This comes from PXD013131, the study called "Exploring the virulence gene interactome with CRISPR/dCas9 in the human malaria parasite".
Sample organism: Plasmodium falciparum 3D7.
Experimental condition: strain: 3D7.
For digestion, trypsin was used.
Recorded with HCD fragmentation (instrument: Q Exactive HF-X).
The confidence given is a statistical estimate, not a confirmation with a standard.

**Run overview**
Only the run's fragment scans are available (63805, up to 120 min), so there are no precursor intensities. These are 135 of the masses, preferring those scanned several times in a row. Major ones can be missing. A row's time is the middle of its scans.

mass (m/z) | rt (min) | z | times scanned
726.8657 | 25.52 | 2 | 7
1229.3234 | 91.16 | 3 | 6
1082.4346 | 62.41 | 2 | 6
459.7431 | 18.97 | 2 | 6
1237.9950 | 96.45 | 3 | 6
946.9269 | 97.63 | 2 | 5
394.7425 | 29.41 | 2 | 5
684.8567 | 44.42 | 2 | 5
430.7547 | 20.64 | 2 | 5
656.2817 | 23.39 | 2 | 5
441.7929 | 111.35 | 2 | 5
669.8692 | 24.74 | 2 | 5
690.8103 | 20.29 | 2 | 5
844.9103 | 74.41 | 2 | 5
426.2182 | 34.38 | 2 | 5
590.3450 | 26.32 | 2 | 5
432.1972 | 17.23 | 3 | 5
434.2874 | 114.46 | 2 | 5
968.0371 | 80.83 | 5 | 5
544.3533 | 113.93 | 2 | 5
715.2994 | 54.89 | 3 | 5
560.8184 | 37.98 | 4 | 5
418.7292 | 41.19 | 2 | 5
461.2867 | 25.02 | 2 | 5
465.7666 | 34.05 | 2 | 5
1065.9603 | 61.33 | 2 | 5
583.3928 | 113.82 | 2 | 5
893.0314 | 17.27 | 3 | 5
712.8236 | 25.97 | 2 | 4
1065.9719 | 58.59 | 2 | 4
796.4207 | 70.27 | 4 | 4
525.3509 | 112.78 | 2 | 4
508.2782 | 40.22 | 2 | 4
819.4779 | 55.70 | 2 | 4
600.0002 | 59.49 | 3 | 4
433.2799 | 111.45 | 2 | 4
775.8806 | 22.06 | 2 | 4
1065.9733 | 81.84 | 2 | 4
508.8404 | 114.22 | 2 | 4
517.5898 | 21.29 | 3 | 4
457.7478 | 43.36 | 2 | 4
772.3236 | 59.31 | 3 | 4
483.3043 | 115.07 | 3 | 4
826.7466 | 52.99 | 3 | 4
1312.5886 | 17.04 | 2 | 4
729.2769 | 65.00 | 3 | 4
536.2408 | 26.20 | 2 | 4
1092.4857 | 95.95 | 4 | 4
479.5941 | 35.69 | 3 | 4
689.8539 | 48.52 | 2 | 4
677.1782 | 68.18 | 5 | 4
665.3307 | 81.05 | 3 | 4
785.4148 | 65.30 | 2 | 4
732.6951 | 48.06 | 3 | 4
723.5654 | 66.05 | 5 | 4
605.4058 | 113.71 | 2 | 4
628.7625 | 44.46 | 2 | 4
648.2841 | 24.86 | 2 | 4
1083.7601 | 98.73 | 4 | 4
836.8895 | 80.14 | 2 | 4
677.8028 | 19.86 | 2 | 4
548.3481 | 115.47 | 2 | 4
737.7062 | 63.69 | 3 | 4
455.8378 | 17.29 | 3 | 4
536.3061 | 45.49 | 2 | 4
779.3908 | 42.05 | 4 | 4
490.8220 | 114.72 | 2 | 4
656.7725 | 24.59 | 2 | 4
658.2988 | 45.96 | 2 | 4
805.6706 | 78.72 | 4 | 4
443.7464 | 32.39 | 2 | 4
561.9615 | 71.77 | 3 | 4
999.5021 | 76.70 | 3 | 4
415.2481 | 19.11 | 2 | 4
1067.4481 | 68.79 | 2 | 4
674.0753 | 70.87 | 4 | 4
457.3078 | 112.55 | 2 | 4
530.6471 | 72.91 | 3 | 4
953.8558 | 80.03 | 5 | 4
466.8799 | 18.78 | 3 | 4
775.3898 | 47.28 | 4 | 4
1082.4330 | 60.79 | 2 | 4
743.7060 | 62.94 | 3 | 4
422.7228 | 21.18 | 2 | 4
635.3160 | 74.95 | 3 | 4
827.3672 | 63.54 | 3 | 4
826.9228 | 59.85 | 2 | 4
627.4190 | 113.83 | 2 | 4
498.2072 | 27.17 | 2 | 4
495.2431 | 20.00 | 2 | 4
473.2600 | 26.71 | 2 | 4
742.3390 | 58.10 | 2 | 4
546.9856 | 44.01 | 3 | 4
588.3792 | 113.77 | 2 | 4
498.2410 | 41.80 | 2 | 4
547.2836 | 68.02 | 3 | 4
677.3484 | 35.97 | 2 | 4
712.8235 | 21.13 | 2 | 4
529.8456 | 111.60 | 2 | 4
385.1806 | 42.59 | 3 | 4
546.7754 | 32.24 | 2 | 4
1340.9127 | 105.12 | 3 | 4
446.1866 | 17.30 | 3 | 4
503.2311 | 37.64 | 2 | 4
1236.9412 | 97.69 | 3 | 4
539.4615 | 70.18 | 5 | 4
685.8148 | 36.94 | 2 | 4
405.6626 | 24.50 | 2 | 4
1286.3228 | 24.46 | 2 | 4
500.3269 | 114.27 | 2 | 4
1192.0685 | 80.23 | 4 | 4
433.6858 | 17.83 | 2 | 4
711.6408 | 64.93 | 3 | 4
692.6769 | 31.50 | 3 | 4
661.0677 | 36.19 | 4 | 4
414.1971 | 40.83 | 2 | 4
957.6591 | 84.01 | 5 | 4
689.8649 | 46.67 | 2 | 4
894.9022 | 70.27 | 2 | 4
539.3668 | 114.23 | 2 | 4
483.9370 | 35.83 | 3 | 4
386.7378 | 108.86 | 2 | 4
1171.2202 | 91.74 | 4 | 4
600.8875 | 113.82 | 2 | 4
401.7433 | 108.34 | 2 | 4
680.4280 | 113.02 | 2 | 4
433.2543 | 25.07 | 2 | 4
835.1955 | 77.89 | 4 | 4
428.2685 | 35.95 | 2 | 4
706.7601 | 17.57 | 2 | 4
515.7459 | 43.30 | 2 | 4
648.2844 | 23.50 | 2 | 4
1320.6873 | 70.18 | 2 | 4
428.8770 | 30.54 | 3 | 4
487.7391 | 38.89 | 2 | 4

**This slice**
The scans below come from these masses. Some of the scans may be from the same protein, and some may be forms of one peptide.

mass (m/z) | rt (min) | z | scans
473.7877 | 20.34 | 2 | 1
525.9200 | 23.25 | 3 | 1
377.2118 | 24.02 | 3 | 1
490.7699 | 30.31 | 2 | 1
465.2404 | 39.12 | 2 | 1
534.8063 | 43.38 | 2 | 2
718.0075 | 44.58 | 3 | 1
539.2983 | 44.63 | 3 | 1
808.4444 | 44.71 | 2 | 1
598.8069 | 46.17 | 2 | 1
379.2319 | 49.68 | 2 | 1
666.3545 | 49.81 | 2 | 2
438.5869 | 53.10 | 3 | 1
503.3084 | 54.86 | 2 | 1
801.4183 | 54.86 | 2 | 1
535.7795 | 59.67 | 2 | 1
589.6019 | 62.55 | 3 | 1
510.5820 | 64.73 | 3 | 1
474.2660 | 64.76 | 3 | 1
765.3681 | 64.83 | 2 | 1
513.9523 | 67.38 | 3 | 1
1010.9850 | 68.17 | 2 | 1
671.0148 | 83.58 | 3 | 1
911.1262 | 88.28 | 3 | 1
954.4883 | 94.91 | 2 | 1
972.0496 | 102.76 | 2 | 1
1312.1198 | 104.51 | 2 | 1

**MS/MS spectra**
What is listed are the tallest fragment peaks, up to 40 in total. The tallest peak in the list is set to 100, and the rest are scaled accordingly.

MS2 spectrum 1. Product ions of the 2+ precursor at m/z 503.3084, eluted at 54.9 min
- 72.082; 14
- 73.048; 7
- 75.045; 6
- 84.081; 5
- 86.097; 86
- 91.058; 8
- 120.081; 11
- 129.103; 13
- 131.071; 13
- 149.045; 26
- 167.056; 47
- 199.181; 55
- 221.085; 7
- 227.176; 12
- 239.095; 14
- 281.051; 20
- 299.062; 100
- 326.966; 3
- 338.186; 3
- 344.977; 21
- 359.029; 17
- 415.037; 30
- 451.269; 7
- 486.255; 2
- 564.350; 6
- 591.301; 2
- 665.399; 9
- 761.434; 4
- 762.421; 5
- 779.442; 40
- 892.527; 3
Annotated peaks: 338.186: y2 +YR, 451.269: y3 +L, 564.350: y4 +L, 665.399: y5 +T, 779.442: y6 +N, 892.527: y7 +I, 227.176: b2 +LI, 761.434: y6-H2O, 762.421: y6-NH3, 199.181: a2, 86.097: L/I immonium
Rank 1: LINTLLYR
Est. probability: 0.99
From: Rhoptry neck protein 3 (PF3D7_1252100, Q8I4R5)

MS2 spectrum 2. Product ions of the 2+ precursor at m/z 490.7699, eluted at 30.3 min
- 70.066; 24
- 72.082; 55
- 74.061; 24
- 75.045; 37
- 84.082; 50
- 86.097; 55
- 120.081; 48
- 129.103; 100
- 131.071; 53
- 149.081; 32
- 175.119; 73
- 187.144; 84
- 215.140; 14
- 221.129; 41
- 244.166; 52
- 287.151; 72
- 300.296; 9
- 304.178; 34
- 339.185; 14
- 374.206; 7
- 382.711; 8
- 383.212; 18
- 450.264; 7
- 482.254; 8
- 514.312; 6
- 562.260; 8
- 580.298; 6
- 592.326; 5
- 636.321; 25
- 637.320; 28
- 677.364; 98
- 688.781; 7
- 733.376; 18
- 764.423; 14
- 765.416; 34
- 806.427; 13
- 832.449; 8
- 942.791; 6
Annotated peaks: 175.119: y1 +R, 580.298: y4 +LYE, 339.185: y5++ +P, 304.178: b2 +FR, 514.312: b4 +PL, 677.364: b5 +Y, 806.427: b6 +E, 287.151: b2-NH3, 383.212: b3-H2O, 482.254: prec-NH3++, 374.206: internal PLY, 70.066: P immonium, 86.097: L/I immonium, 120.081: F immonium
Rank 1: FRPLYER
Est. probability: 0.98
From: Inner membrane complex protein (PF3D7_0522600, Q8I3N7)

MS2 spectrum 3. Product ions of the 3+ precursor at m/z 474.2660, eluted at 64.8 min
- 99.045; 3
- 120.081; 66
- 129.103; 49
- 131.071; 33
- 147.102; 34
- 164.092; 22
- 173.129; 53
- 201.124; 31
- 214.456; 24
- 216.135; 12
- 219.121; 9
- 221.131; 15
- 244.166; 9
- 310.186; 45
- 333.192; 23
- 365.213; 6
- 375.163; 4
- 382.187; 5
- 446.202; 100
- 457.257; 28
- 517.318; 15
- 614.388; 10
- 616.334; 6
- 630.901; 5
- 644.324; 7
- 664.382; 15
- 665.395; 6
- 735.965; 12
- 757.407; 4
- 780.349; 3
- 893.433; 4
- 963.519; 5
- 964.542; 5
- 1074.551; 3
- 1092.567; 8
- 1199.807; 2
Annotated peaks: 333.192: y2 +WK, 517.318: y4 +AL, 664.382: y5 +F, 963.519: y8 +EGL, 1092.567: y9 +E, 201.124: b2 +IS, 644.324: b6, 757.407: b7 +L, 129.103: y1-H2O, 1074.551: y9-H2O, 173.129: a2, 616.334: a6, 120.081: F immonium
Rank 1: ISKEEGLFALWK
Est. probability: 0.99
From: Dicarboxylate/tricarboxylate carrier (PF3D7_0823900, Q8IB73)

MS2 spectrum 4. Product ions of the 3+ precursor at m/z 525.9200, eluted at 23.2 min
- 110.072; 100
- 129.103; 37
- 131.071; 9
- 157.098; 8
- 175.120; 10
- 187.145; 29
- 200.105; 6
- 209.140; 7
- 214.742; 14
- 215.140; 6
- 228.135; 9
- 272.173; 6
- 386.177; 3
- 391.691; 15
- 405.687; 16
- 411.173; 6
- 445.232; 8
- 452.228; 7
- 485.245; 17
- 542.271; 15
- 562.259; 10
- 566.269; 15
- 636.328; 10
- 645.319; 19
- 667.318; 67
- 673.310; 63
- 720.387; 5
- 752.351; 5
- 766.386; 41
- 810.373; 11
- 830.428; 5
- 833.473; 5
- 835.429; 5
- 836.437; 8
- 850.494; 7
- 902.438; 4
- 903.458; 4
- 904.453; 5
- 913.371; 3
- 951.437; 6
Annotated peaks: 175.120: y1 +R, 566.269: y4 +YNN, 667.318: y5 +T, 766.386: y6 +V, 903.458: y7 +H, 452.228: y7++, 485.245: b4, 542.271: b5 +G, 673.310: b6 +M, 810.373: b7 +H, 405.687: b7++, 386.177: y3-NH3, 645.319: a6, 110.072: H immonium
Rank 1: RVNDGMHVTYNNR
Est. probability: 0.99
From: Rhoptry neck protein 3 (PF3D7_1252100, Q8I4R5)

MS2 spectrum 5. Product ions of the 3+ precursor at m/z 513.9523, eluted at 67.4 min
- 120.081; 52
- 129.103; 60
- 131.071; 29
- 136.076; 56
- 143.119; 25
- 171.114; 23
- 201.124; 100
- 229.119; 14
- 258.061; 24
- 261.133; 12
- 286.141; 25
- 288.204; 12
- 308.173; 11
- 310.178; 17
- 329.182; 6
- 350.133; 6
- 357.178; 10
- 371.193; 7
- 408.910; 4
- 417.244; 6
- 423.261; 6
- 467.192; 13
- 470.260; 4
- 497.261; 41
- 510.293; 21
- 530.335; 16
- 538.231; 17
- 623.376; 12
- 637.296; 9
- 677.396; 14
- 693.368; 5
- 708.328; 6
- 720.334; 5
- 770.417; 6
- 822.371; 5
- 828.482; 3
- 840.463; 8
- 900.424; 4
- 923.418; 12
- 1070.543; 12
Annotated peaks: 310.178: y2 +YK, 423.261: y3 +L, 510.293: y4 +S, 623.376: y5 +L, 1070.543: y9, 229.119: b2 +DI, 770.417: b7, 129.103: y1-H2O, 201.124: a2, 120.081: F immonium, 136.076: Y immonium
Rank 1: DIIKNEGFLSLYK
Est. probability: 0.99
From: Dicarboxylate/tricarboxylate carrier (PF3D7_0823900, Q8IB73)

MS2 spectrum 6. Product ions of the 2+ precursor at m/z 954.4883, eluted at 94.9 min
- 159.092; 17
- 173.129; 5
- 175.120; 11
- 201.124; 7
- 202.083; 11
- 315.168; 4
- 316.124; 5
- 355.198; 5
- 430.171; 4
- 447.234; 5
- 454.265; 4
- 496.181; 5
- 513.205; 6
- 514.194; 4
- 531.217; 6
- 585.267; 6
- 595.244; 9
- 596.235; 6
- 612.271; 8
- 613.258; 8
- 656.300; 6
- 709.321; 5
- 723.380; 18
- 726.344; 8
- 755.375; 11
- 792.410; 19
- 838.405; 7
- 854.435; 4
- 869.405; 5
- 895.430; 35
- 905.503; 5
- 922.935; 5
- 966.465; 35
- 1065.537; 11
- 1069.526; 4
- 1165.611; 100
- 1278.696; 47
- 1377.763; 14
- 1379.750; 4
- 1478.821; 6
Annotated peaks: 175.120: y1 +R, 792.410: y6, 905.503: y7 +L, 1165.611: y9 +PY, 1278.696: y10 +L, 1377.763: y11 +V, 1478.821: y12 +T, 202.083: b2 +NS, 316.124: b3 +N, 430.171: b4 +N, 531.217: b5 +T, 513.205: b5-H2O, 514.194: b5-NH3, 612.271: b6-H2O, 613.258: b6-NH3, 726.344: b7-NH3, 173.129: internal TV-CO, 201.124: internal TV, 315.168: internal NTV
Rank 1: NSNNTVLPYLPMLFER
Est. probability: 0.99
From: 60S acidic ribosomal protein P1, putative (PF3D7_1103100, Q8IIX0)

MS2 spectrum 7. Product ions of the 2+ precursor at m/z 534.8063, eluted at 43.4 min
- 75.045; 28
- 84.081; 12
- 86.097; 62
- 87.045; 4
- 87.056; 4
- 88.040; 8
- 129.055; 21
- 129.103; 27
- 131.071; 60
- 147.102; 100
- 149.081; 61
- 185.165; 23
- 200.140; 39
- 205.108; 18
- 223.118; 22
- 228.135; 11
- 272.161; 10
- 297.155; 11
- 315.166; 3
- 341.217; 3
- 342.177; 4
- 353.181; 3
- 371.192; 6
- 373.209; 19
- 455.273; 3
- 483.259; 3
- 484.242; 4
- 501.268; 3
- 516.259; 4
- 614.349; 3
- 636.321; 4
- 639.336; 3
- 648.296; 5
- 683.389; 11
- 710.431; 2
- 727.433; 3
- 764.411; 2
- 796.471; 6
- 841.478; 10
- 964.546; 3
Annotated peaks: 373.209: y3 +PEK, 501.268: y4 +Q, 614.349: y5 +I, 727.433: y6 +L, 841.478: y7 +N, 228.135: b2 +NI, 342.177: b3 +N, 129.103: y1-H2O, 483.259: y4-H2O, 484.242: y4-NH3, 87.056: a1, 200.140: a2, 341.217: internal INL, 84.081: K-NH3 immonium, 86.097: L/I immonium
Rank 1: NINLIQPEK
Est. probability: 0.99
From: Rhoptry neck protein 3 (PF3D7_1252100, Q8I4R5)

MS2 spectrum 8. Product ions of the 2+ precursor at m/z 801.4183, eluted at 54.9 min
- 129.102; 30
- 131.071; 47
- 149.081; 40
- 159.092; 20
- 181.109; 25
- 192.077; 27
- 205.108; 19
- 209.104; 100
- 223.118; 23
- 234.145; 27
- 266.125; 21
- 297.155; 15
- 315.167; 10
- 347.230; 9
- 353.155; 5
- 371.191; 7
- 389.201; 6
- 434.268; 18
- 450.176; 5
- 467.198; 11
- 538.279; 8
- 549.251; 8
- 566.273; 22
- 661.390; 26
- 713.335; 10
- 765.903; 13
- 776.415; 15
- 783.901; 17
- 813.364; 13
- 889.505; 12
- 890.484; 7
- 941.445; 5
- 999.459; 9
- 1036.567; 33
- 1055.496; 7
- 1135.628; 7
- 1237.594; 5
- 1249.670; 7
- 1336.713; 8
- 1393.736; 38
Annotated peaks: 234.145: y2 +SK, 347.230: y3 +L, 434.268: y4 +S, 661.390: y7 +GGL, 776.415: y8 +D, 889.505: y9 +L, 1036.567: y10 +F, 1135.628: y11 +V, 1249.670: y12 +N, 1336.713: y13 +S, 1393.736: y14 +G, 765.903: y15++ +H, 209.104: b2 +AH, 266.125: b3 +G, 353.155: b4 +S, 467.198: b5 +N, 566.273: b6 +V, 713.335: b7 +F, 941.445: b9 +LD, 1055.496: b11 +GG, 129.102: y1-H2O, 450.176: b5-NH3, 549.251: b6-NH3, 1237.594: b13-H2O, 181.109: a2, 315.167: internal GGLS
Rank 1: AHGSNVFLDGGLSLSK
Est. probability: 0.99
From: Rhoptry neck protein 3 (PF3D7_1252100, Q8I4R5)

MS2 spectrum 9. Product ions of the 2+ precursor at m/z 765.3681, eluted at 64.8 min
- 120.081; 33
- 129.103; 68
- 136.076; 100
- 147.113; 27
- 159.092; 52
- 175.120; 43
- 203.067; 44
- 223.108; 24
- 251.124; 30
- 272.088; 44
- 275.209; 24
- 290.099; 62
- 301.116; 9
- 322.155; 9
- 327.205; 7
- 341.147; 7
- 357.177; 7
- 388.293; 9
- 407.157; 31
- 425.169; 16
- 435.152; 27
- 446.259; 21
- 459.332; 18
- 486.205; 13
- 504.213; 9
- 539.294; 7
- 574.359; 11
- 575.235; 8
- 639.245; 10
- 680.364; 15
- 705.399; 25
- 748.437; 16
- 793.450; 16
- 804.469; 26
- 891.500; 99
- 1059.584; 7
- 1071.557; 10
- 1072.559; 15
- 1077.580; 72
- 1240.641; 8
Annotated peaks: 147.113: y1 +K, 275.209: y2 +K, 388.293: y3 +L, 459.332: y4 +A, 574.359: y5 +D, 705.399: y6 +M, 804.469: y7 +V, 891.500: y8 +S, 1077.580: y9 +W, 539.294: y9++, 1240.641: y10 +Y, 203.067: b2 +SD, 290.099: b3 +S, 639.245: b5 +YW, 129.103: y1-H2O, 272.088: b3-H2O, 435.152: b4-H2O, 136.076: Y immonium, 159.092: W immonium
Rank 1: SDSYWSVMDALKK
Est. probability: 0.99
From: Rhoptry neck protein 3 (PF3D7_1252100, Q8I4R5)

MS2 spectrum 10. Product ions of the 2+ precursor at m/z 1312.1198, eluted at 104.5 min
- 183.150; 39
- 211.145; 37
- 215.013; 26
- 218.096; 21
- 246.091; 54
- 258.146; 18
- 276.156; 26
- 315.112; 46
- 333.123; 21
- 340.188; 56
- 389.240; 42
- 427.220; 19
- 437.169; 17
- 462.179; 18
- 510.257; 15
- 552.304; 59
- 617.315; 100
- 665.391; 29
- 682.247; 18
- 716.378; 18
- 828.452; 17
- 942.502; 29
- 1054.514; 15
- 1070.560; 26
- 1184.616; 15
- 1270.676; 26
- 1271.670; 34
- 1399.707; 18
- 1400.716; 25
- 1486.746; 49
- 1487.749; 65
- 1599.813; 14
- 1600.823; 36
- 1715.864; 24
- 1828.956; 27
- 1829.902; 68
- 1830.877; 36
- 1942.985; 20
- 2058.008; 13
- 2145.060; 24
Annotated peaks: 276.156: y2 +EK, 389.240: y3 +L, 552.304: y4 +Y, 665.391: y5 +L, 828.452: y6 +Y, 942.502: y7 +N, 1070.560: y8 +Q, 1270.676: y10 +SI, 1399.707: y11 +E, 1486.746: y12 +S, 1599.813: y13 +L, 246.091: b2 +NM, 333.123: b3 +S, 682.247: b6 +FSD, 258.146: y2-H2O, 315.112: b3-H2O, 462.179: b4-H2O, 218.096: a2, 437.169: internal SFSD, 1271.670: y10 M+1, 1400.716: y11 M+1, 1487.749: y12 M+1
Rank 1: NMSFSDINDLSESIQNYLYLEK
Est. probability: 0.99
From: Rhoptry neck protein 3 (PF3D7_1252100, Q8I4R5)

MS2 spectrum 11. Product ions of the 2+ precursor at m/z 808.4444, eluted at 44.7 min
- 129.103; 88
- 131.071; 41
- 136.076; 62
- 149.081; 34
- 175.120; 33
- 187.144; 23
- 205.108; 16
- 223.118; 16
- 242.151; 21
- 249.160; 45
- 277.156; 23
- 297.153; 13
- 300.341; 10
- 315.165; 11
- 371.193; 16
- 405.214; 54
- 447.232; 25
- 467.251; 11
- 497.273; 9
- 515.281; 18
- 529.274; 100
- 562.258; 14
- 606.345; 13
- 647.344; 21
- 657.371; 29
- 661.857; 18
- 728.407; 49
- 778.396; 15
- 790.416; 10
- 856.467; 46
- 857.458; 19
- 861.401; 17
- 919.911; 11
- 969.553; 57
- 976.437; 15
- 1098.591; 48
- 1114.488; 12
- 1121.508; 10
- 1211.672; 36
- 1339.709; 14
Annotated peaks: 175.120: y1 +R, 529.274: y4 +PQE, 657.371: y5 +K, 728.407: y6 +A, 856.467: y7 +Q, 969.553: y8 +L, 1098.591: y9 +E, 1211.672: y10 +L, 606.345: y10++, 277.156: b2 +YL, 405.214: b3 +Q, 647.344: b5 +LE, 661.857: y11-NH3++, 249.160: a2, 242.151: internal LQ, 371.193: internal QLE, 136.076: Y immonium
Rank 1: YLQLELQAKPQER
Est. probability: 0.99
From: Rhoptry neck protein 3 (PF3D7_1252100, Q8I4R5)

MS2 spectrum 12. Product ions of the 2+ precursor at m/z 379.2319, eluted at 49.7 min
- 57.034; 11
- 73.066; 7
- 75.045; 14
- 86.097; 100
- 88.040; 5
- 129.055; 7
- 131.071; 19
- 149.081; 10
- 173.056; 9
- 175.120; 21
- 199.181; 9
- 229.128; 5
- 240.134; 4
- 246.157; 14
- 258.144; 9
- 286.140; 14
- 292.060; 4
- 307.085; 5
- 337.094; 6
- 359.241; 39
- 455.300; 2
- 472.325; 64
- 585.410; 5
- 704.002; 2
Annotated peaks: 175.120: y1 +R, 246.157: y2 +A, 359.241: y3 +L, 472.325: y4 +L, 585.410: y5 +L, 173.056: b2 +DG, 286.140: b3 +L, 229.128: y2-NH3, 455.300: y4-NH3, 88.040: a1, 258.144: a3, 86.097: L/I immonium
Rank 1: DGLLLAR
Est. probability: 0.99
From: Rhoptry neck protein 3 (PF3D7_1252100, Q8I4R5)

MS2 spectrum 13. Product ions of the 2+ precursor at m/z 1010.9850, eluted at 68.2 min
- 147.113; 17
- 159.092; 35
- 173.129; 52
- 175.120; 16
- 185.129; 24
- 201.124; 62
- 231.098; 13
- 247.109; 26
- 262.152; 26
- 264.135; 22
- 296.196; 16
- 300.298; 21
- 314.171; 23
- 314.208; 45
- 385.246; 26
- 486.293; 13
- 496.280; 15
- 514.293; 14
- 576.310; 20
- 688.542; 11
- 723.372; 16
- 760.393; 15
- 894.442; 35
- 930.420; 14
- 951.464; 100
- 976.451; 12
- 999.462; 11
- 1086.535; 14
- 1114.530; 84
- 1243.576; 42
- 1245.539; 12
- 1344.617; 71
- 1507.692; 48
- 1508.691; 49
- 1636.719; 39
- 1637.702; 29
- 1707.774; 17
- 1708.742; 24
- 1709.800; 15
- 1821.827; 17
Annotated peaks: 175.120: y1 +R, 262.152: y2 +S, 576.310: y5 +SNI, 723.372: y6 +F, 894.442: y8 +GN, 951.464: y9 +G, 1114.530: y10 +Y, 1243.576: y11 +E, 1344.617: y12 +T, 1507.692: y13 +Y, 1636.719: y14 +E, 1707.774: y15 +A, 201.124: b2 +TV, 314.208: b3 +L, 385.246: b4 +A, 514.293: b5 +E, 296.196: b3-H2O, 496.280: b5-H2O, 760.393: b7-H2O, 173.129: a2, 486.293: a5, 185.129: internal LA, 231.098: internal TE, 314.171: internal LAE, 1508.691: y13 M+1
Rank 1: TVLAEYTEYGGNFSNISR
Est. probability: 0.99
From: SNARE protein, putative (PF3D7_1303200.1, Q8IET3)

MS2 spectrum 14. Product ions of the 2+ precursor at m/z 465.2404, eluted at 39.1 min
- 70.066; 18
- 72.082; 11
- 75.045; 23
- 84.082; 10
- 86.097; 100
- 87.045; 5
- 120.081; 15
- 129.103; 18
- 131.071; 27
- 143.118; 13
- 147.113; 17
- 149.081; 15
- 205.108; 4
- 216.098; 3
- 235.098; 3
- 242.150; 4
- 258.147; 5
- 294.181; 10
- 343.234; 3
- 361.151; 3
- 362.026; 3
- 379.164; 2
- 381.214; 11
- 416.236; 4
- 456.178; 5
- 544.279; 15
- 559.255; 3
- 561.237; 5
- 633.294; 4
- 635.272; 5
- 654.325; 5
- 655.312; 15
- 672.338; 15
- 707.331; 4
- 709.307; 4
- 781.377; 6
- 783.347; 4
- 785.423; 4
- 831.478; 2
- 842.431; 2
Annotated peaks: 147.113: y1 +K, 294.181: y2 +F, 381.214: y3 +S, 544.279: y4 +Y, 672.338: y5 +Q, 785.423: y6 +I, 258.147: b3 +SGI, 129.103: y1-H2O, 654.325: y5-H2O, 655.312: y5-NH3, 242.150: internal IQ, 361.151: internal QYS-H2O, 379.164: internal QYS, 84.082: K-NH3 immonium, 86.097: L/I immonium, 120.081: F immonium
Rank 1: SGIQYSFK
Est. probability: 0.99
From: Rhoptry neck protein 3 (PF3D7_1252100, Q8I4R5)

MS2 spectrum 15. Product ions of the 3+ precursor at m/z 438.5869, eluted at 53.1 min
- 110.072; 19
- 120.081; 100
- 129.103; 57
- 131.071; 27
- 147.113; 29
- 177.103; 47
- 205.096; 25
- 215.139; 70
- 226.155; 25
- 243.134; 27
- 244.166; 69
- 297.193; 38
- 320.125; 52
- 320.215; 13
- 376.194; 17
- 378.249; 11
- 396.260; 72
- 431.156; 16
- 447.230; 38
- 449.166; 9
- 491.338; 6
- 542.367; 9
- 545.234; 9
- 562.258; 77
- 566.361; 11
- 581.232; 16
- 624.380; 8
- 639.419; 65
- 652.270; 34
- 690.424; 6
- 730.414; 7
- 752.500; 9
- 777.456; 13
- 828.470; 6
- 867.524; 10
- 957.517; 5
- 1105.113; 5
Annotated peaks: 147.113: y1 +K, 244.166: y2 +P, 542.367: y5 +AKV, 639.419: y6 +P, 320.215: y6++, 752.500: y7 +L, 867.524: y8 +D, 243.134: b2 +IE, 447.230: b4 +GF, 562.258: b5 +D, 129.103: y1-H2O, 226.155: y2-H2O, 215.139: a2, 177.103: internal GF-CO, 205.096: internal GF, 297.193: internal PAK, 320.125: internal GFD, 396.260: internal PAKV, 449.166: internal EGFD, 120.081: F immonium
Rank 1: IEGFDLPAKVPK
Est. probability: 0.99
From: EH domain-containing protein (PF3D7_0304200, Q9NLB8)

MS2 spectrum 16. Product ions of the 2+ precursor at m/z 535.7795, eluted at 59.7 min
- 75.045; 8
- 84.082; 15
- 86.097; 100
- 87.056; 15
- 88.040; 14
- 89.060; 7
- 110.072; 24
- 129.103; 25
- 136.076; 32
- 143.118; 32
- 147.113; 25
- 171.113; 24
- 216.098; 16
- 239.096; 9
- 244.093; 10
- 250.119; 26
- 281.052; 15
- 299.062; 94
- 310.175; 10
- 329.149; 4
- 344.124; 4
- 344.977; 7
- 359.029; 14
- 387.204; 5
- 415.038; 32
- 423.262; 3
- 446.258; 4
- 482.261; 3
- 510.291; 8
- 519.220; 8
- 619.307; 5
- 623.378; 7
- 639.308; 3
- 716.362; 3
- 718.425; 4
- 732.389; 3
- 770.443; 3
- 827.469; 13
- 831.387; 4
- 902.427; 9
Relative to scan 5, the neutral mass is about 469.29 Da lighter. Shared peaks include scan 5's y2, y3, y4 and y5.
Annotated peaks: 147.113: y1 +K, 310.175: y2 +Y, 423.262: y3 +L, 510.291: y4 +S, 623.378: y5 +L, 770.443: y6 +F, 827.469: y7 +G, 244.093: b2 +NE, 129.103: y1-H2O, 87.056: a1, 216.098: a2, 84.082: K-NH3 immonium, 86.097: L/I immonium, 136.076: Y immonium
Rank 1: NEGFLSLYK
Est. probability: 0.99
From: Dicarboxylate/tricarboxylate carrier (PF3D7_0823900, Q8IB73)

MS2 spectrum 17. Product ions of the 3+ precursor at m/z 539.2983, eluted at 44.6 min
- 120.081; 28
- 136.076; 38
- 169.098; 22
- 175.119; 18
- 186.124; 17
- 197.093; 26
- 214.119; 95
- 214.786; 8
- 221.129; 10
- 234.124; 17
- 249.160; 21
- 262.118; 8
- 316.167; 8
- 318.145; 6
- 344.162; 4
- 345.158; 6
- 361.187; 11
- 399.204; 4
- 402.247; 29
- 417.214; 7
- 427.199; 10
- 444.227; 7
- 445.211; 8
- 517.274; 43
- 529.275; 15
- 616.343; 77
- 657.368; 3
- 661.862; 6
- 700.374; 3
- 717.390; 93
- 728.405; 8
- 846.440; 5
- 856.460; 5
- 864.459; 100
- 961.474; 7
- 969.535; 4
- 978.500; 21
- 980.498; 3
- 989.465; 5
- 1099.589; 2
The same neutral mass as scan 11, at another charge and at about the same time. Shared peaks include scan 11's y1, y4, y5, y6, y7 and y8.
Annotated peaks: 175.119: y1 +R, 529.275: y4 +PQE, 657.368: y5 +K, 728.405: y6 +A, 856.460: y7 +Q, 969.535: y8 +L, 661.862: y11-NH3++, 249.160: a2, 136.076: Y immonium
Rank 1: YLQLELQAKPQER
Est. probability: 0.90
From: Rhoptry neck protein 3 (PF3D7_1252100, Q8I4R5)
Apparently also in the isolation window: VNFTVDQVR (2+), giving 214.119: b2, 361.187: b3, 402.247: y3, 517.274: y4, 616.343: y5, 717.390: y6, 864.459: y7, 978.500: y8

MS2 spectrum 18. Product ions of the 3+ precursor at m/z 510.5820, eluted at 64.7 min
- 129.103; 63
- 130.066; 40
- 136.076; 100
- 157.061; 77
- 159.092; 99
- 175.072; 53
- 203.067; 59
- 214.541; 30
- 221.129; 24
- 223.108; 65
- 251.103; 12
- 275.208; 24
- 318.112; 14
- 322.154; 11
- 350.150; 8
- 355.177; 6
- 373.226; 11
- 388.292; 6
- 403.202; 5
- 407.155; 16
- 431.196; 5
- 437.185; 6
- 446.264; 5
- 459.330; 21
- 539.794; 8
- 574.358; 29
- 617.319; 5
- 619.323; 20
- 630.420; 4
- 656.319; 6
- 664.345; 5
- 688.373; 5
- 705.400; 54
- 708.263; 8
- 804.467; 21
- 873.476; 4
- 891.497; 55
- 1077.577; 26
Same neutral mass as scan 9, at another charge and at about the same time. Shared peaks include scan 9's y2, y3, y4, y5, y6, y7, y8 and y9.
Annotated peaks: 275.208: y2 +KK, 388.292: y3 +L, 459.330: y4 +A, 574.358: y5 +D, 705.400: y6 +M, 804.467: y7 +V, 891.497: y8 +S, 1077.577: y9 +W, 664.345: y11++ +SY, 203.067: b2 +SD, 129.103: y1-H2O, 688.373: y6-NH3, 708.263: b6-H2O, 175.072: a2, 223.108: internal SY-CO, 251.103: internal SY, 318.112: internal MDA, 322.154: internal YW-CO, 350.150: internal YW, 431.196: internal MDAL, 437.185: internal SYW, 136.076: Y immonium, 159.092: W immonium
Rank 1: SDSYWSVMDALKK
Est. probability: 0.99
From: Rhoptry neck protein 3 (PF3D7_1252100, Q8I4R5)

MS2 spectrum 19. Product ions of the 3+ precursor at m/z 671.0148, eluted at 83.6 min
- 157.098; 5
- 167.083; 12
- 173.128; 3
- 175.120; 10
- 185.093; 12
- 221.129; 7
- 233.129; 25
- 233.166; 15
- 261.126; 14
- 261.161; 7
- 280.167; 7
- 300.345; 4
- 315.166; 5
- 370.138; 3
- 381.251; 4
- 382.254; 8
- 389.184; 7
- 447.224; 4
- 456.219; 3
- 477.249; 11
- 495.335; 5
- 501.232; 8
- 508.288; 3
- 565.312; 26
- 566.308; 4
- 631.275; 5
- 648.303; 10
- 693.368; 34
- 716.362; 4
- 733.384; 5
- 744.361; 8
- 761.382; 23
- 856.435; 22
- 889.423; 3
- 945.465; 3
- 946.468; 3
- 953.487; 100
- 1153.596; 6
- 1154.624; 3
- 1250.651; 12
Annotated peaks: 175.120: y1 +R, 508.288: y4 +FSV, 565.312: y5 +G, 693.368: y6 +Q, 856.435: y7 +Y, 953.487: y8 +P, 477.249: y8++, 1153.596: y10 +SI, 1250.651: y11 +P, 261.161: b2 +FL, 447.224: b4 +AD, 648.303: b6 +SN, 761.382: b7 +I, 945.465: b9 +PS, 631.275: b6-NH3, 744.361: b7-NH3, 233.166: a2, 157.098: internal PS-CO, 167.083: internal PS-H2O, 185.093: internal PS, 233.129: internal PY-CO, 261.126: internal PY, 315.166: internal SNI, 389.184: internal PYQ, 946.468: b9 M+1
Rank 1: FLADSNIPSIPYQGFSVR
Est. probability: 0.99
From: Rhoptry neck protein 3 (PF3D7_1252100, Q8I4R5)

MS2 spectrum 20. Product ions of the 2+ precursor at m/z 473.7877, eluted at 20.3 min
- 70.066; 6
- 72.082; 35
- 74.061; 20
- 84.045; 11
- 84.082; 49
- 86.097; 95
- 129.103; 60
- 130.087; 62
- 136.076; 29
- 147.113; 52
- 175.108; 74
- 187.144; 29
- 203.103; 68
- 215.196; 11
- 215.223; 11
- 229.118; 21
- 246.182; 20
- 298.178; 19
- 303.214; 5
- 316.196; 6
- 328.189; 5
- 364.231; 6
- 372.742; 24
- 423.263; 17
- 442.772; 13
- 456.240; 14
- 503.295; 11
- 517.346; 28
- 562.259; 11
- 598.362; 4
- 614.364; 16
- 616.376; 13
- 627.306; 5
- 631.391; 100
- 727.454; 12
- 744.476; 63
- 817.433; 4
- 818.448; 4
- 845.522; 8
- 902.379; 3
Annotated peaks: 147.113: y1 +K, 303.214: y2 +R, 517.346: y4 +TI, 631.391: y5 +N, 316.196: y5++, 744.476: y6 +I, 372.742: y6++, 845.522: y7 +T, 423.263: y7++, 203.103: b2 +TT, 129.103: y1-H2O, 130.087: y1-NH3, 614.364: y5-NH3, 727.454: y6-NH3, 364.231: y6-NH3++, 298.178: b3-H2O, 74.061: a1, 175.108: a2, 84.082: K-NH3 immonium, 86.097: L/I immonium
Rank 1: TTINTIRK
Est. probability: 0.99
From: Rhoptry neck protein 3 (PF3D7_1252100, Q8I4R5)

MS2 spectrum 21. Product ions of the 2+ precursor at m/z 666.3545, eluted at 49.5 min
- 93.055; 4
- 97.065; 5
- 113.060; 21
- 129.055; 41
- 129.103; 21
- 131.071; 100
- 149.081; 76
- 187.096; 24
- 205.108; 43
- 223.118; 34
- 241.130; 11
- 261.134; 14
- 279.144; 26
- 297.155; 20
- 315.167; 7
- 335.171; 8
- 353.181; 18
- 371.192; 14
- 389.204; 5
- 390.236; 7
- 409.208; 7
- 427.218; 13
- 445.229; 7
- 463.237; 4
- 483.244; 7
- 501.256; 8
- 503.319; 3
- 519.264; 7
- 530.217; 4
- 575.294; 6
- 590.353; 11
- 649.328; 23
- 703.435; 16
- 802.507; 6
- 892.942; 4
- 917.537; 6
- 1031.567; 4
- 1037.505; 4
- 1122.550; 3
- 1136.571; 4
Annotated peaks: 390.236: y4, 503.319: y5 +L, 590.353: y6 +S, 703.435: y7 +I, 802.507: y8 +V, 917.537: y9 +D, 1031.567: y10 +N, 530.217: b5, 129.103: y1-H2O
Rank 1: VSNNDVISLGVSK
Est. probability: 0.90
From: FHA domain-containing protein, putative (PF3D7_1133700, Q8II28)

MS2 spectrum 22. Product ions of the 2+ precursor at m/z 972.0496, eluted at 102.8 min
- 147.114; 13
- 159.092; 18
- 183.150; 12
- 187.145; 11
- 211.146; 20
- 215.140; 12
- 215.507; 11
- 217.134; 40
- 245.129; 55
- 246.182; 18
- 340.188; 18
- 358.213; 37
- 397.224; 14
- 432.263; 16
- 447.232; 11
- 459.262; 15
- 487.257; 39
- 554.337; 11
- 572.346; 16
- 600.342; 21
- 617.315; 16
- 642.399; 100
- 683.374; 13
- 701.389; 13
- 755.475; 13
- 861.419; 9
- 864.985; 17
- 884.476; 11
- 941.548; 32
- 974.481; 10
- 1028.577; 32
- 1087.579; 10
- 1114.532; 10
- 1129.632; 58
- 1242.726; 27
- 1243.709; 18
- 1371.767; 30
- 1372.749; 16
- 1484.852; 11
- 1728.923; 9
Annotated peaks: 147.114: y1 +K, 246.182: y2 +V, 432.263: y3 +W, 642.399: y5 +PL, 941.548: y8 +GEI, 1028.577: y9 +S, 1129.632: y10 +T, 1371.767: y12 +EL, 1484.852: y13 +L, 864.985: y15++ +PF, 215.140: b2 +LT, 459.262: b4 +PF, 572.346: b5 +L, 701.389: b6 +E, 554.337: b5-H2O, 683.374: b6-H2O, 187.145: a2, 183.150: internal IP-CO, 211.146: internal IP, 217.134: internal PF-CO, 245.129: internal PF, 340.188: internal EIP, 358.213: internal PFL, 397.224: internal PLW, 487.257: internal PFLE, 600.342: internal PFLEL, 159.092: W immonium
Rank 1: LTPFLELTSGEIPLWVK
Est. probability: 0.99
From: EH domain-containing protein (PF3D7_0304200, Q9NLB8)

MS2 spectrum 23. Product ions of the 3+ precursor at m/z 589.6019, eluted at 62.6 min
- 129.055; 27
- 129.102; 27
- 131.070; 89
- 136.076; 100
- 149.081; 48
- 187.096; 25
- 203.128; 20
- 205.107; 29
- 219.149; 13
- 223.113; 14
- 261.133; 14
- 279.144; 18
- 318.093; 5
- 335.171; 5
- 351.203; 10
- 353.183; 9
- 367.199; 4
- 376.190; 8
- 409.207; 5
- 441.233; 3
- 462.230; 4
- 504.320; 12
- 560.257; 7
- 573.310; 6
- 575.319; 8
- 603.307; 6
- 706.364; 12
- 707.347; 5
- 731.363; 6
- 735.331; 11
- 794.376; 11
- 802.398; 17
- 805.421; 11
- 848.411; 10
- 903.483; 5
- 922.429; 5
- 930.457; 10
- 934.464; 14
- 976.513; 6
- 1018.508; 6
Annotated peaks: 351.203: y3 +FGK, 735.331: y7, 848.411: y8 +L, 976.513: y9 +K, 129.102: y1-H2O, 318.093: internal SDD, 136.076: Y immonium
Rank 1: YSDDFYKLGPDDFGK
Est. probability: 0.90
From: EH domain-containing protein (PF3D7_0304200, Q9NLB8)

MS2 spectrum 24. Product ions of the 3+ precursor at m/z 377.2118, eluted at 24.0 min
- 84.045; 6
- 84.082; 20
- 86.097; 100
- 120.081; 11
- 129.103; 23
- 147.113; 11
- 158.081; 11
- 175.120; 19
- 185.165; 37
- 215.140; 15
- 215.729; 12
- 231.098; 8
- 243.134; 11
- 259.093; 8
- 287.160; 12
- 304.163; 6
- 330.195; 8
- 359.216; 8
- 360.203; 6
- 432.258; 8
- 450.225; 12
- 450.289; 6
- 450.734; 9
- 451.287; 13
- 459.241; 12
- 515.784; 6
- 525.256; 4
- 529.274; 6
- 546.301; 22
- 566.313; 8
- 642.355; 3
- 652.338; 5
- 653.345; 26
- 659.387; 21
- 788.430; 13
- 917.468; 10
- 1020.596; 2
Annotated peaks: 175.120: y1 +R, 304.163: y2 +E, 432.258: y3 +K, 546.301: y4 +N, 659.387: y5 +I, 330.195: y5++, 788.430: y6 +E, 917.468: y7 +E, 459.241: y7++, 515.784: y8++ +I, 529.274: y4-NH3, 642.355: y5-NH3, 185.165: a2, 215.140: internal IE-CO, 231.098: internal EE-CO, 243.134: internal IE, 259.093: internal EE, 84.045: E-H2O immonium, 84.082: K-NH3 immonium, 86.097: L/I immonium
Rank 1: VIEEINKER
Est. probability: 0.99
From: Rhoptry neck protein 3 (PF3D7_1252100, Q8I4R5)

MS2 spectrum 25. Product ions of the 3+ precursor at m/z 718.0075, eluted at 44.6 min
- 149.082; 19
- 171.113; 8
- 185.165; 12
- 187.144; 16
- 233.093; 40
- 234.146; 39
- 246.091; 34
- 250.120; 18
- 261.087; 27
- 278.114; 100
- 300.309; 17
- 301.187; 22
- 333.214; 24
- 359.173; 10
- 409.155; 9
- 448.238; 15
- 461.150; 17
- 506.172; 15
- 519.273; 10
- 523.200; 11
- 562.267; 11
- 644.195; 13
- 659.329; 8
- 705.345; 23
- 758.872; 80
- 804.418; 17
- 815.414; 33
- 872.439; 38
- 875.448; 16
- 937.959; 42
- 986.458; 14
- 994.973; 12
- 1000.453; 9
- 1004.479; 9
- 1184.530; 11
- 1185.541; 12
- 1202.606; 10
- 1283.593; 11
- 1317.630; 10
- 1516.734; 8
Annotated peaks: 234.146: y2 +SK, 333.214: y3 +V, 448.238: y4 +D, 1202.606: y10, 1317.630: y11 +D, 659.329: y11++, 1516.734: y13 +AQ, 758.872: y13++, 815.414: y14++ +I, 872.439: y15++ +N, 937.959: y16++ +M, 994.973: y17++ +N, 278.114: b2 +YN, 409.155: b3 +M, 523.200: b4 +N, 986.458: y17-NH3++, 261.087: b2-NH3, 506.172: b4-NH3, 250.120: a2, 246.091: internal NM, 359.173: internal MNI
Rank 1: YNMNIAQDEINRQNDVSK
Est. probability: 0.99
From: Rhoptry neck protein 3 (PF3D7_1252100, Q8I4R5)

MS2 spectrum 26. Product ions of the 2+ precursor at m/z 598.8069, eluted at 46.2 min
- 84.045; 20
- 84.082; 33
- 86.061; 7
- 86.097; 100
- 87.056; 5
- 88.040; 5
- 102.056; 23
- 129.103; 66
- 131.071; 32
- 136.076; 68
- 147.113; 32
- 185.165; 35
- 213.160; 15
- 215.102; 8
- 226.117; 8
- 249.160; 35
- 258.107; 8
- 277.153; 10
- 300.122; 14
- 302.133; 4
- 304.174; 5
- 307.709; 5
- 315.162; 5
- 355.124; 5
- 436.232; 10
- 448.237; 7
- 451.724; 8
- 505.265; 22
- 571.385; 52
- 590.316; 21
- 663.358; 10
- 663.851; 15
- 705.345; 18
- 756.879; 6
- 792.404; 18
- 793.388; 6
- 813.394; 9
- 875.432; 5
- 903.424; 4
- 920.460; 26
Annotated peaks: 436.232: y3 +NFR, 663.358: y5 +NI, 792.404: y6 +E, 920.460: y7 +Q, 277.153: b2 +LY, 875.432: b7, 903.424: y7-NH3, 451.724: y7-H2O++, 249.160: a2, 84.045: E-H2O immonium, 86.097: L/I immonium, 87.056: N immonium, 102.056: E immonium, 136.076: Y immonium
Rank 1: LYQENINFR
Est. probability: 0.99
From: SNARE protein, putative (PF3D7_1303200.1, Q8IET3)

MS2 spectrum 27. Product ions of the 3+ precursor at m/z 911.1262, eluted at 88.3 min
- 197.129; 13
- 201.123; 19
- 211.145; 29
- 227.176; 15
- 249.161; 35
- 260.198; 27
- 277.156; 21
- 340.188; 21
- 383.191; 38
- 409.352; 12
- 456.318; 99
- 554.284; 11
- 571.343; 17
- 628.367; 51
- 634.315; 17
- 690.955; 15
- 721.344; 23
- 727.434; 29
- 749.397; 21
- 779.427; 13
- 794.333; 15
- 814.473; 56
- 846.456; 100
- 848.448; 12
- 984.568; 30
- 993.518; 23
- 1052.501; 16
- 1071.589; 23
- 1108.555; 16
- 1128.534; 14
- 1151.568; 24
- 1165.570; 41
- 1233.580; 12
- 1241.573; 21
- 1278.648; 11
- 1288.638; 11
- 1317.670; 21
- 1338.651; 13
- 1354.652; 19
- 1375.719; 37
Annotated peaks: 749.397: y6, 846.456: y7 +P, 993.518: y8 +F, 1108.555: y9 +D, 1165.570: y10 +G, 1278.648: y11 +L, 1375.719: y12 +P, 277.156: b2 +IY, 634.315: b5 +EEV, 721.344: b6 +S, 1241.573: b10, 1354.652: b11 +L, 249.161: a2, 383.191: internal PLGD
Rank 1: IYEEVSKDYNLPLGDFPPVQFMK isolated at M+2
Est. probability: 0.99
From: EH domain-containing protein (PF3D7_0304200, Q9NLB8)

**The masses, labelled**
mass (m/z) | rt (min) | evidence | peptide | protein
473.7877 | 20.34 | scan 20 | TTINTIRK | Rhoptry neck protein 3 (Q8I4R5)
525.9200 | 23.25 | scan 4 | RVNDGMHVTYNNR | Rhoptry neck protein 3 (Q8I4R5)
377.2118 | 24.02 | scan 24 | VIEEINKER | Rhoptry neck protein 3 (Q8I4R5)
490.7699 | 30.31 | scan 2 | FRPLYER | Inner membrane complex protein (Q8I3N7)
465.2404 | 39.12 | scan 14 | SGIQYSFK | Rhoptry neck protein 3 (Q8I4R5)
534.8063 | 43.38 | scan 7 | NINLIQPEK | Rhoptry neck protein 3 (Q8I4R5)
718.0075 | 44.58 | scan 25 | YNMNIAQDEINRQNDVSK | Rhoptry neck protein 3 (Q8I4R5)
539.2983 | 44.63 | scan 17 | YLQLELQAKPQER | Rhoptry neck protein 3 (Q8I4R5)
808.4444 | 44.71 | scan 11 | YLQLELQAKPQER | Rhoptry neck protein 3 (Q8I4R5)
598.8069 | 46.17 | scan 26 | LYQENINFR | SNARE protein, putative (Q8IET3)
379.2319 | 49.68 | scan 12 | DGLLLAR | Rhoptry neck protein 3 (Q8I4R5)
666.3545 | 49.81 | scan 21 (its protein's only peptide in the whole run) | VSNNDVISLGVSK | FHA domain-containing protein, putative (Q8II28) (rests on one peptide)
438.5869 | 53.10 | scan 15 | IEGFDLPAKVPK | EH domain-containing protein (Q9NLB8)
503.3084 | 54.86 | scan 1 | LINTLLYR | Rhoptry neck protein 3 (Q8I4R5)
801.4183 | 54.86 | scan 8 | AHGSNVFLDGGLSLSK | Rhoptry neck protein 3 (Q8I4R5)
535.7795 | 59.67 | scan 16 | NEGFLSLYK | Dicarboxylate/tricarboxylate carrier (Q8IB73)
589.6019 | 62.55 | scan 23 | YSDDFYKLGPDDFGK | EH domain-containing protein (Q9NLB8)
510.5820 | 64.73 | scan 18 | SDSYWSVMDALKK | Rhoptry neck protein 3 (Q8I4R5)
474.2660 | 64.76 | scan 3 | ISKEEGLFALWK | Dicarboxylate/tricarboxylate carrier (Q8IB73)
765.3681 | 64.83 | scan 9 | SDSYWSVMDALKK | Rhoptry neck protein 3 (Q8I4R5)
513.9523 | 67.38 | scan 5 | DIIKNEGFLSLYK | Dicarboxylate/tricarboxylate carrier (Q8IB73)
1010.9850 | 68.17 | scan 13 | TVLAEYTEYGGNFSNISR | SNARE protein, putative (Q8IET3)
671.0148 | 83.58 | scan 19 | FLADSNIPSIPYQGFSVR | Rhoptry neck protein 3 (Q8I4R5)
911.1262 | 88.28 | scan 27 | IYEEVSKDYNLPLGDFPPVQFMK isolated at M+2 | EH domain-containing protein (Q9NLB8)
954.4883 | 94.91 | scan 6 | NSNNTVLPYLPMLFER | 60S acidic ribosomal protein P1, putative (Q8IIX0)
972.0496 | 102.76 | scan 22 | LTPFLELTSGEIPLWVK | EH domain-containing protein (Q9NLB8)
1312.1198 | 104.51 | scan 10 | NMSFSDINDLSESIQNYLYLEK | Rhoptry neck protein 3 (Q8I4R5)

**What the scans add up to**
- Scans 1, 4, 7, 8, 9, 10, 11, 12, 14, 17, 18, 19, 20, 24 and 25: 13 peptides of Rhoptry neck protein 3 (PF3D7_1252100, Q8I4R5). These scans cover residues 86-93, 185-204, 656-663, 689-697, 719-726, 1022-1034, 1099-1107, 1520-1588 and 1733-1750 of its 2215 residues.
- Scans 3, 5 and 16: 3 peptides of Dicarboxylate/tricarboxylate carrier (PF3D7_0823900, Q8IB73). These scans cover residues 78-90 and 178-189 of its 318 residues.
- Scans 13 and 26: 2 peptides of SNARE protein, putative (PF3D7_1303200.1, Q8IET3). These scans cover residues 13-30 and 162-170 of its 208 residues.
- Scans 15, 22, 23 and 27: 4 peptides of EH domain-containing protein (PF3D7_0304200, Q9NLB8). These scans cover residues 341-363, 424-440, 453-467 and 518-529 of its 533 residues.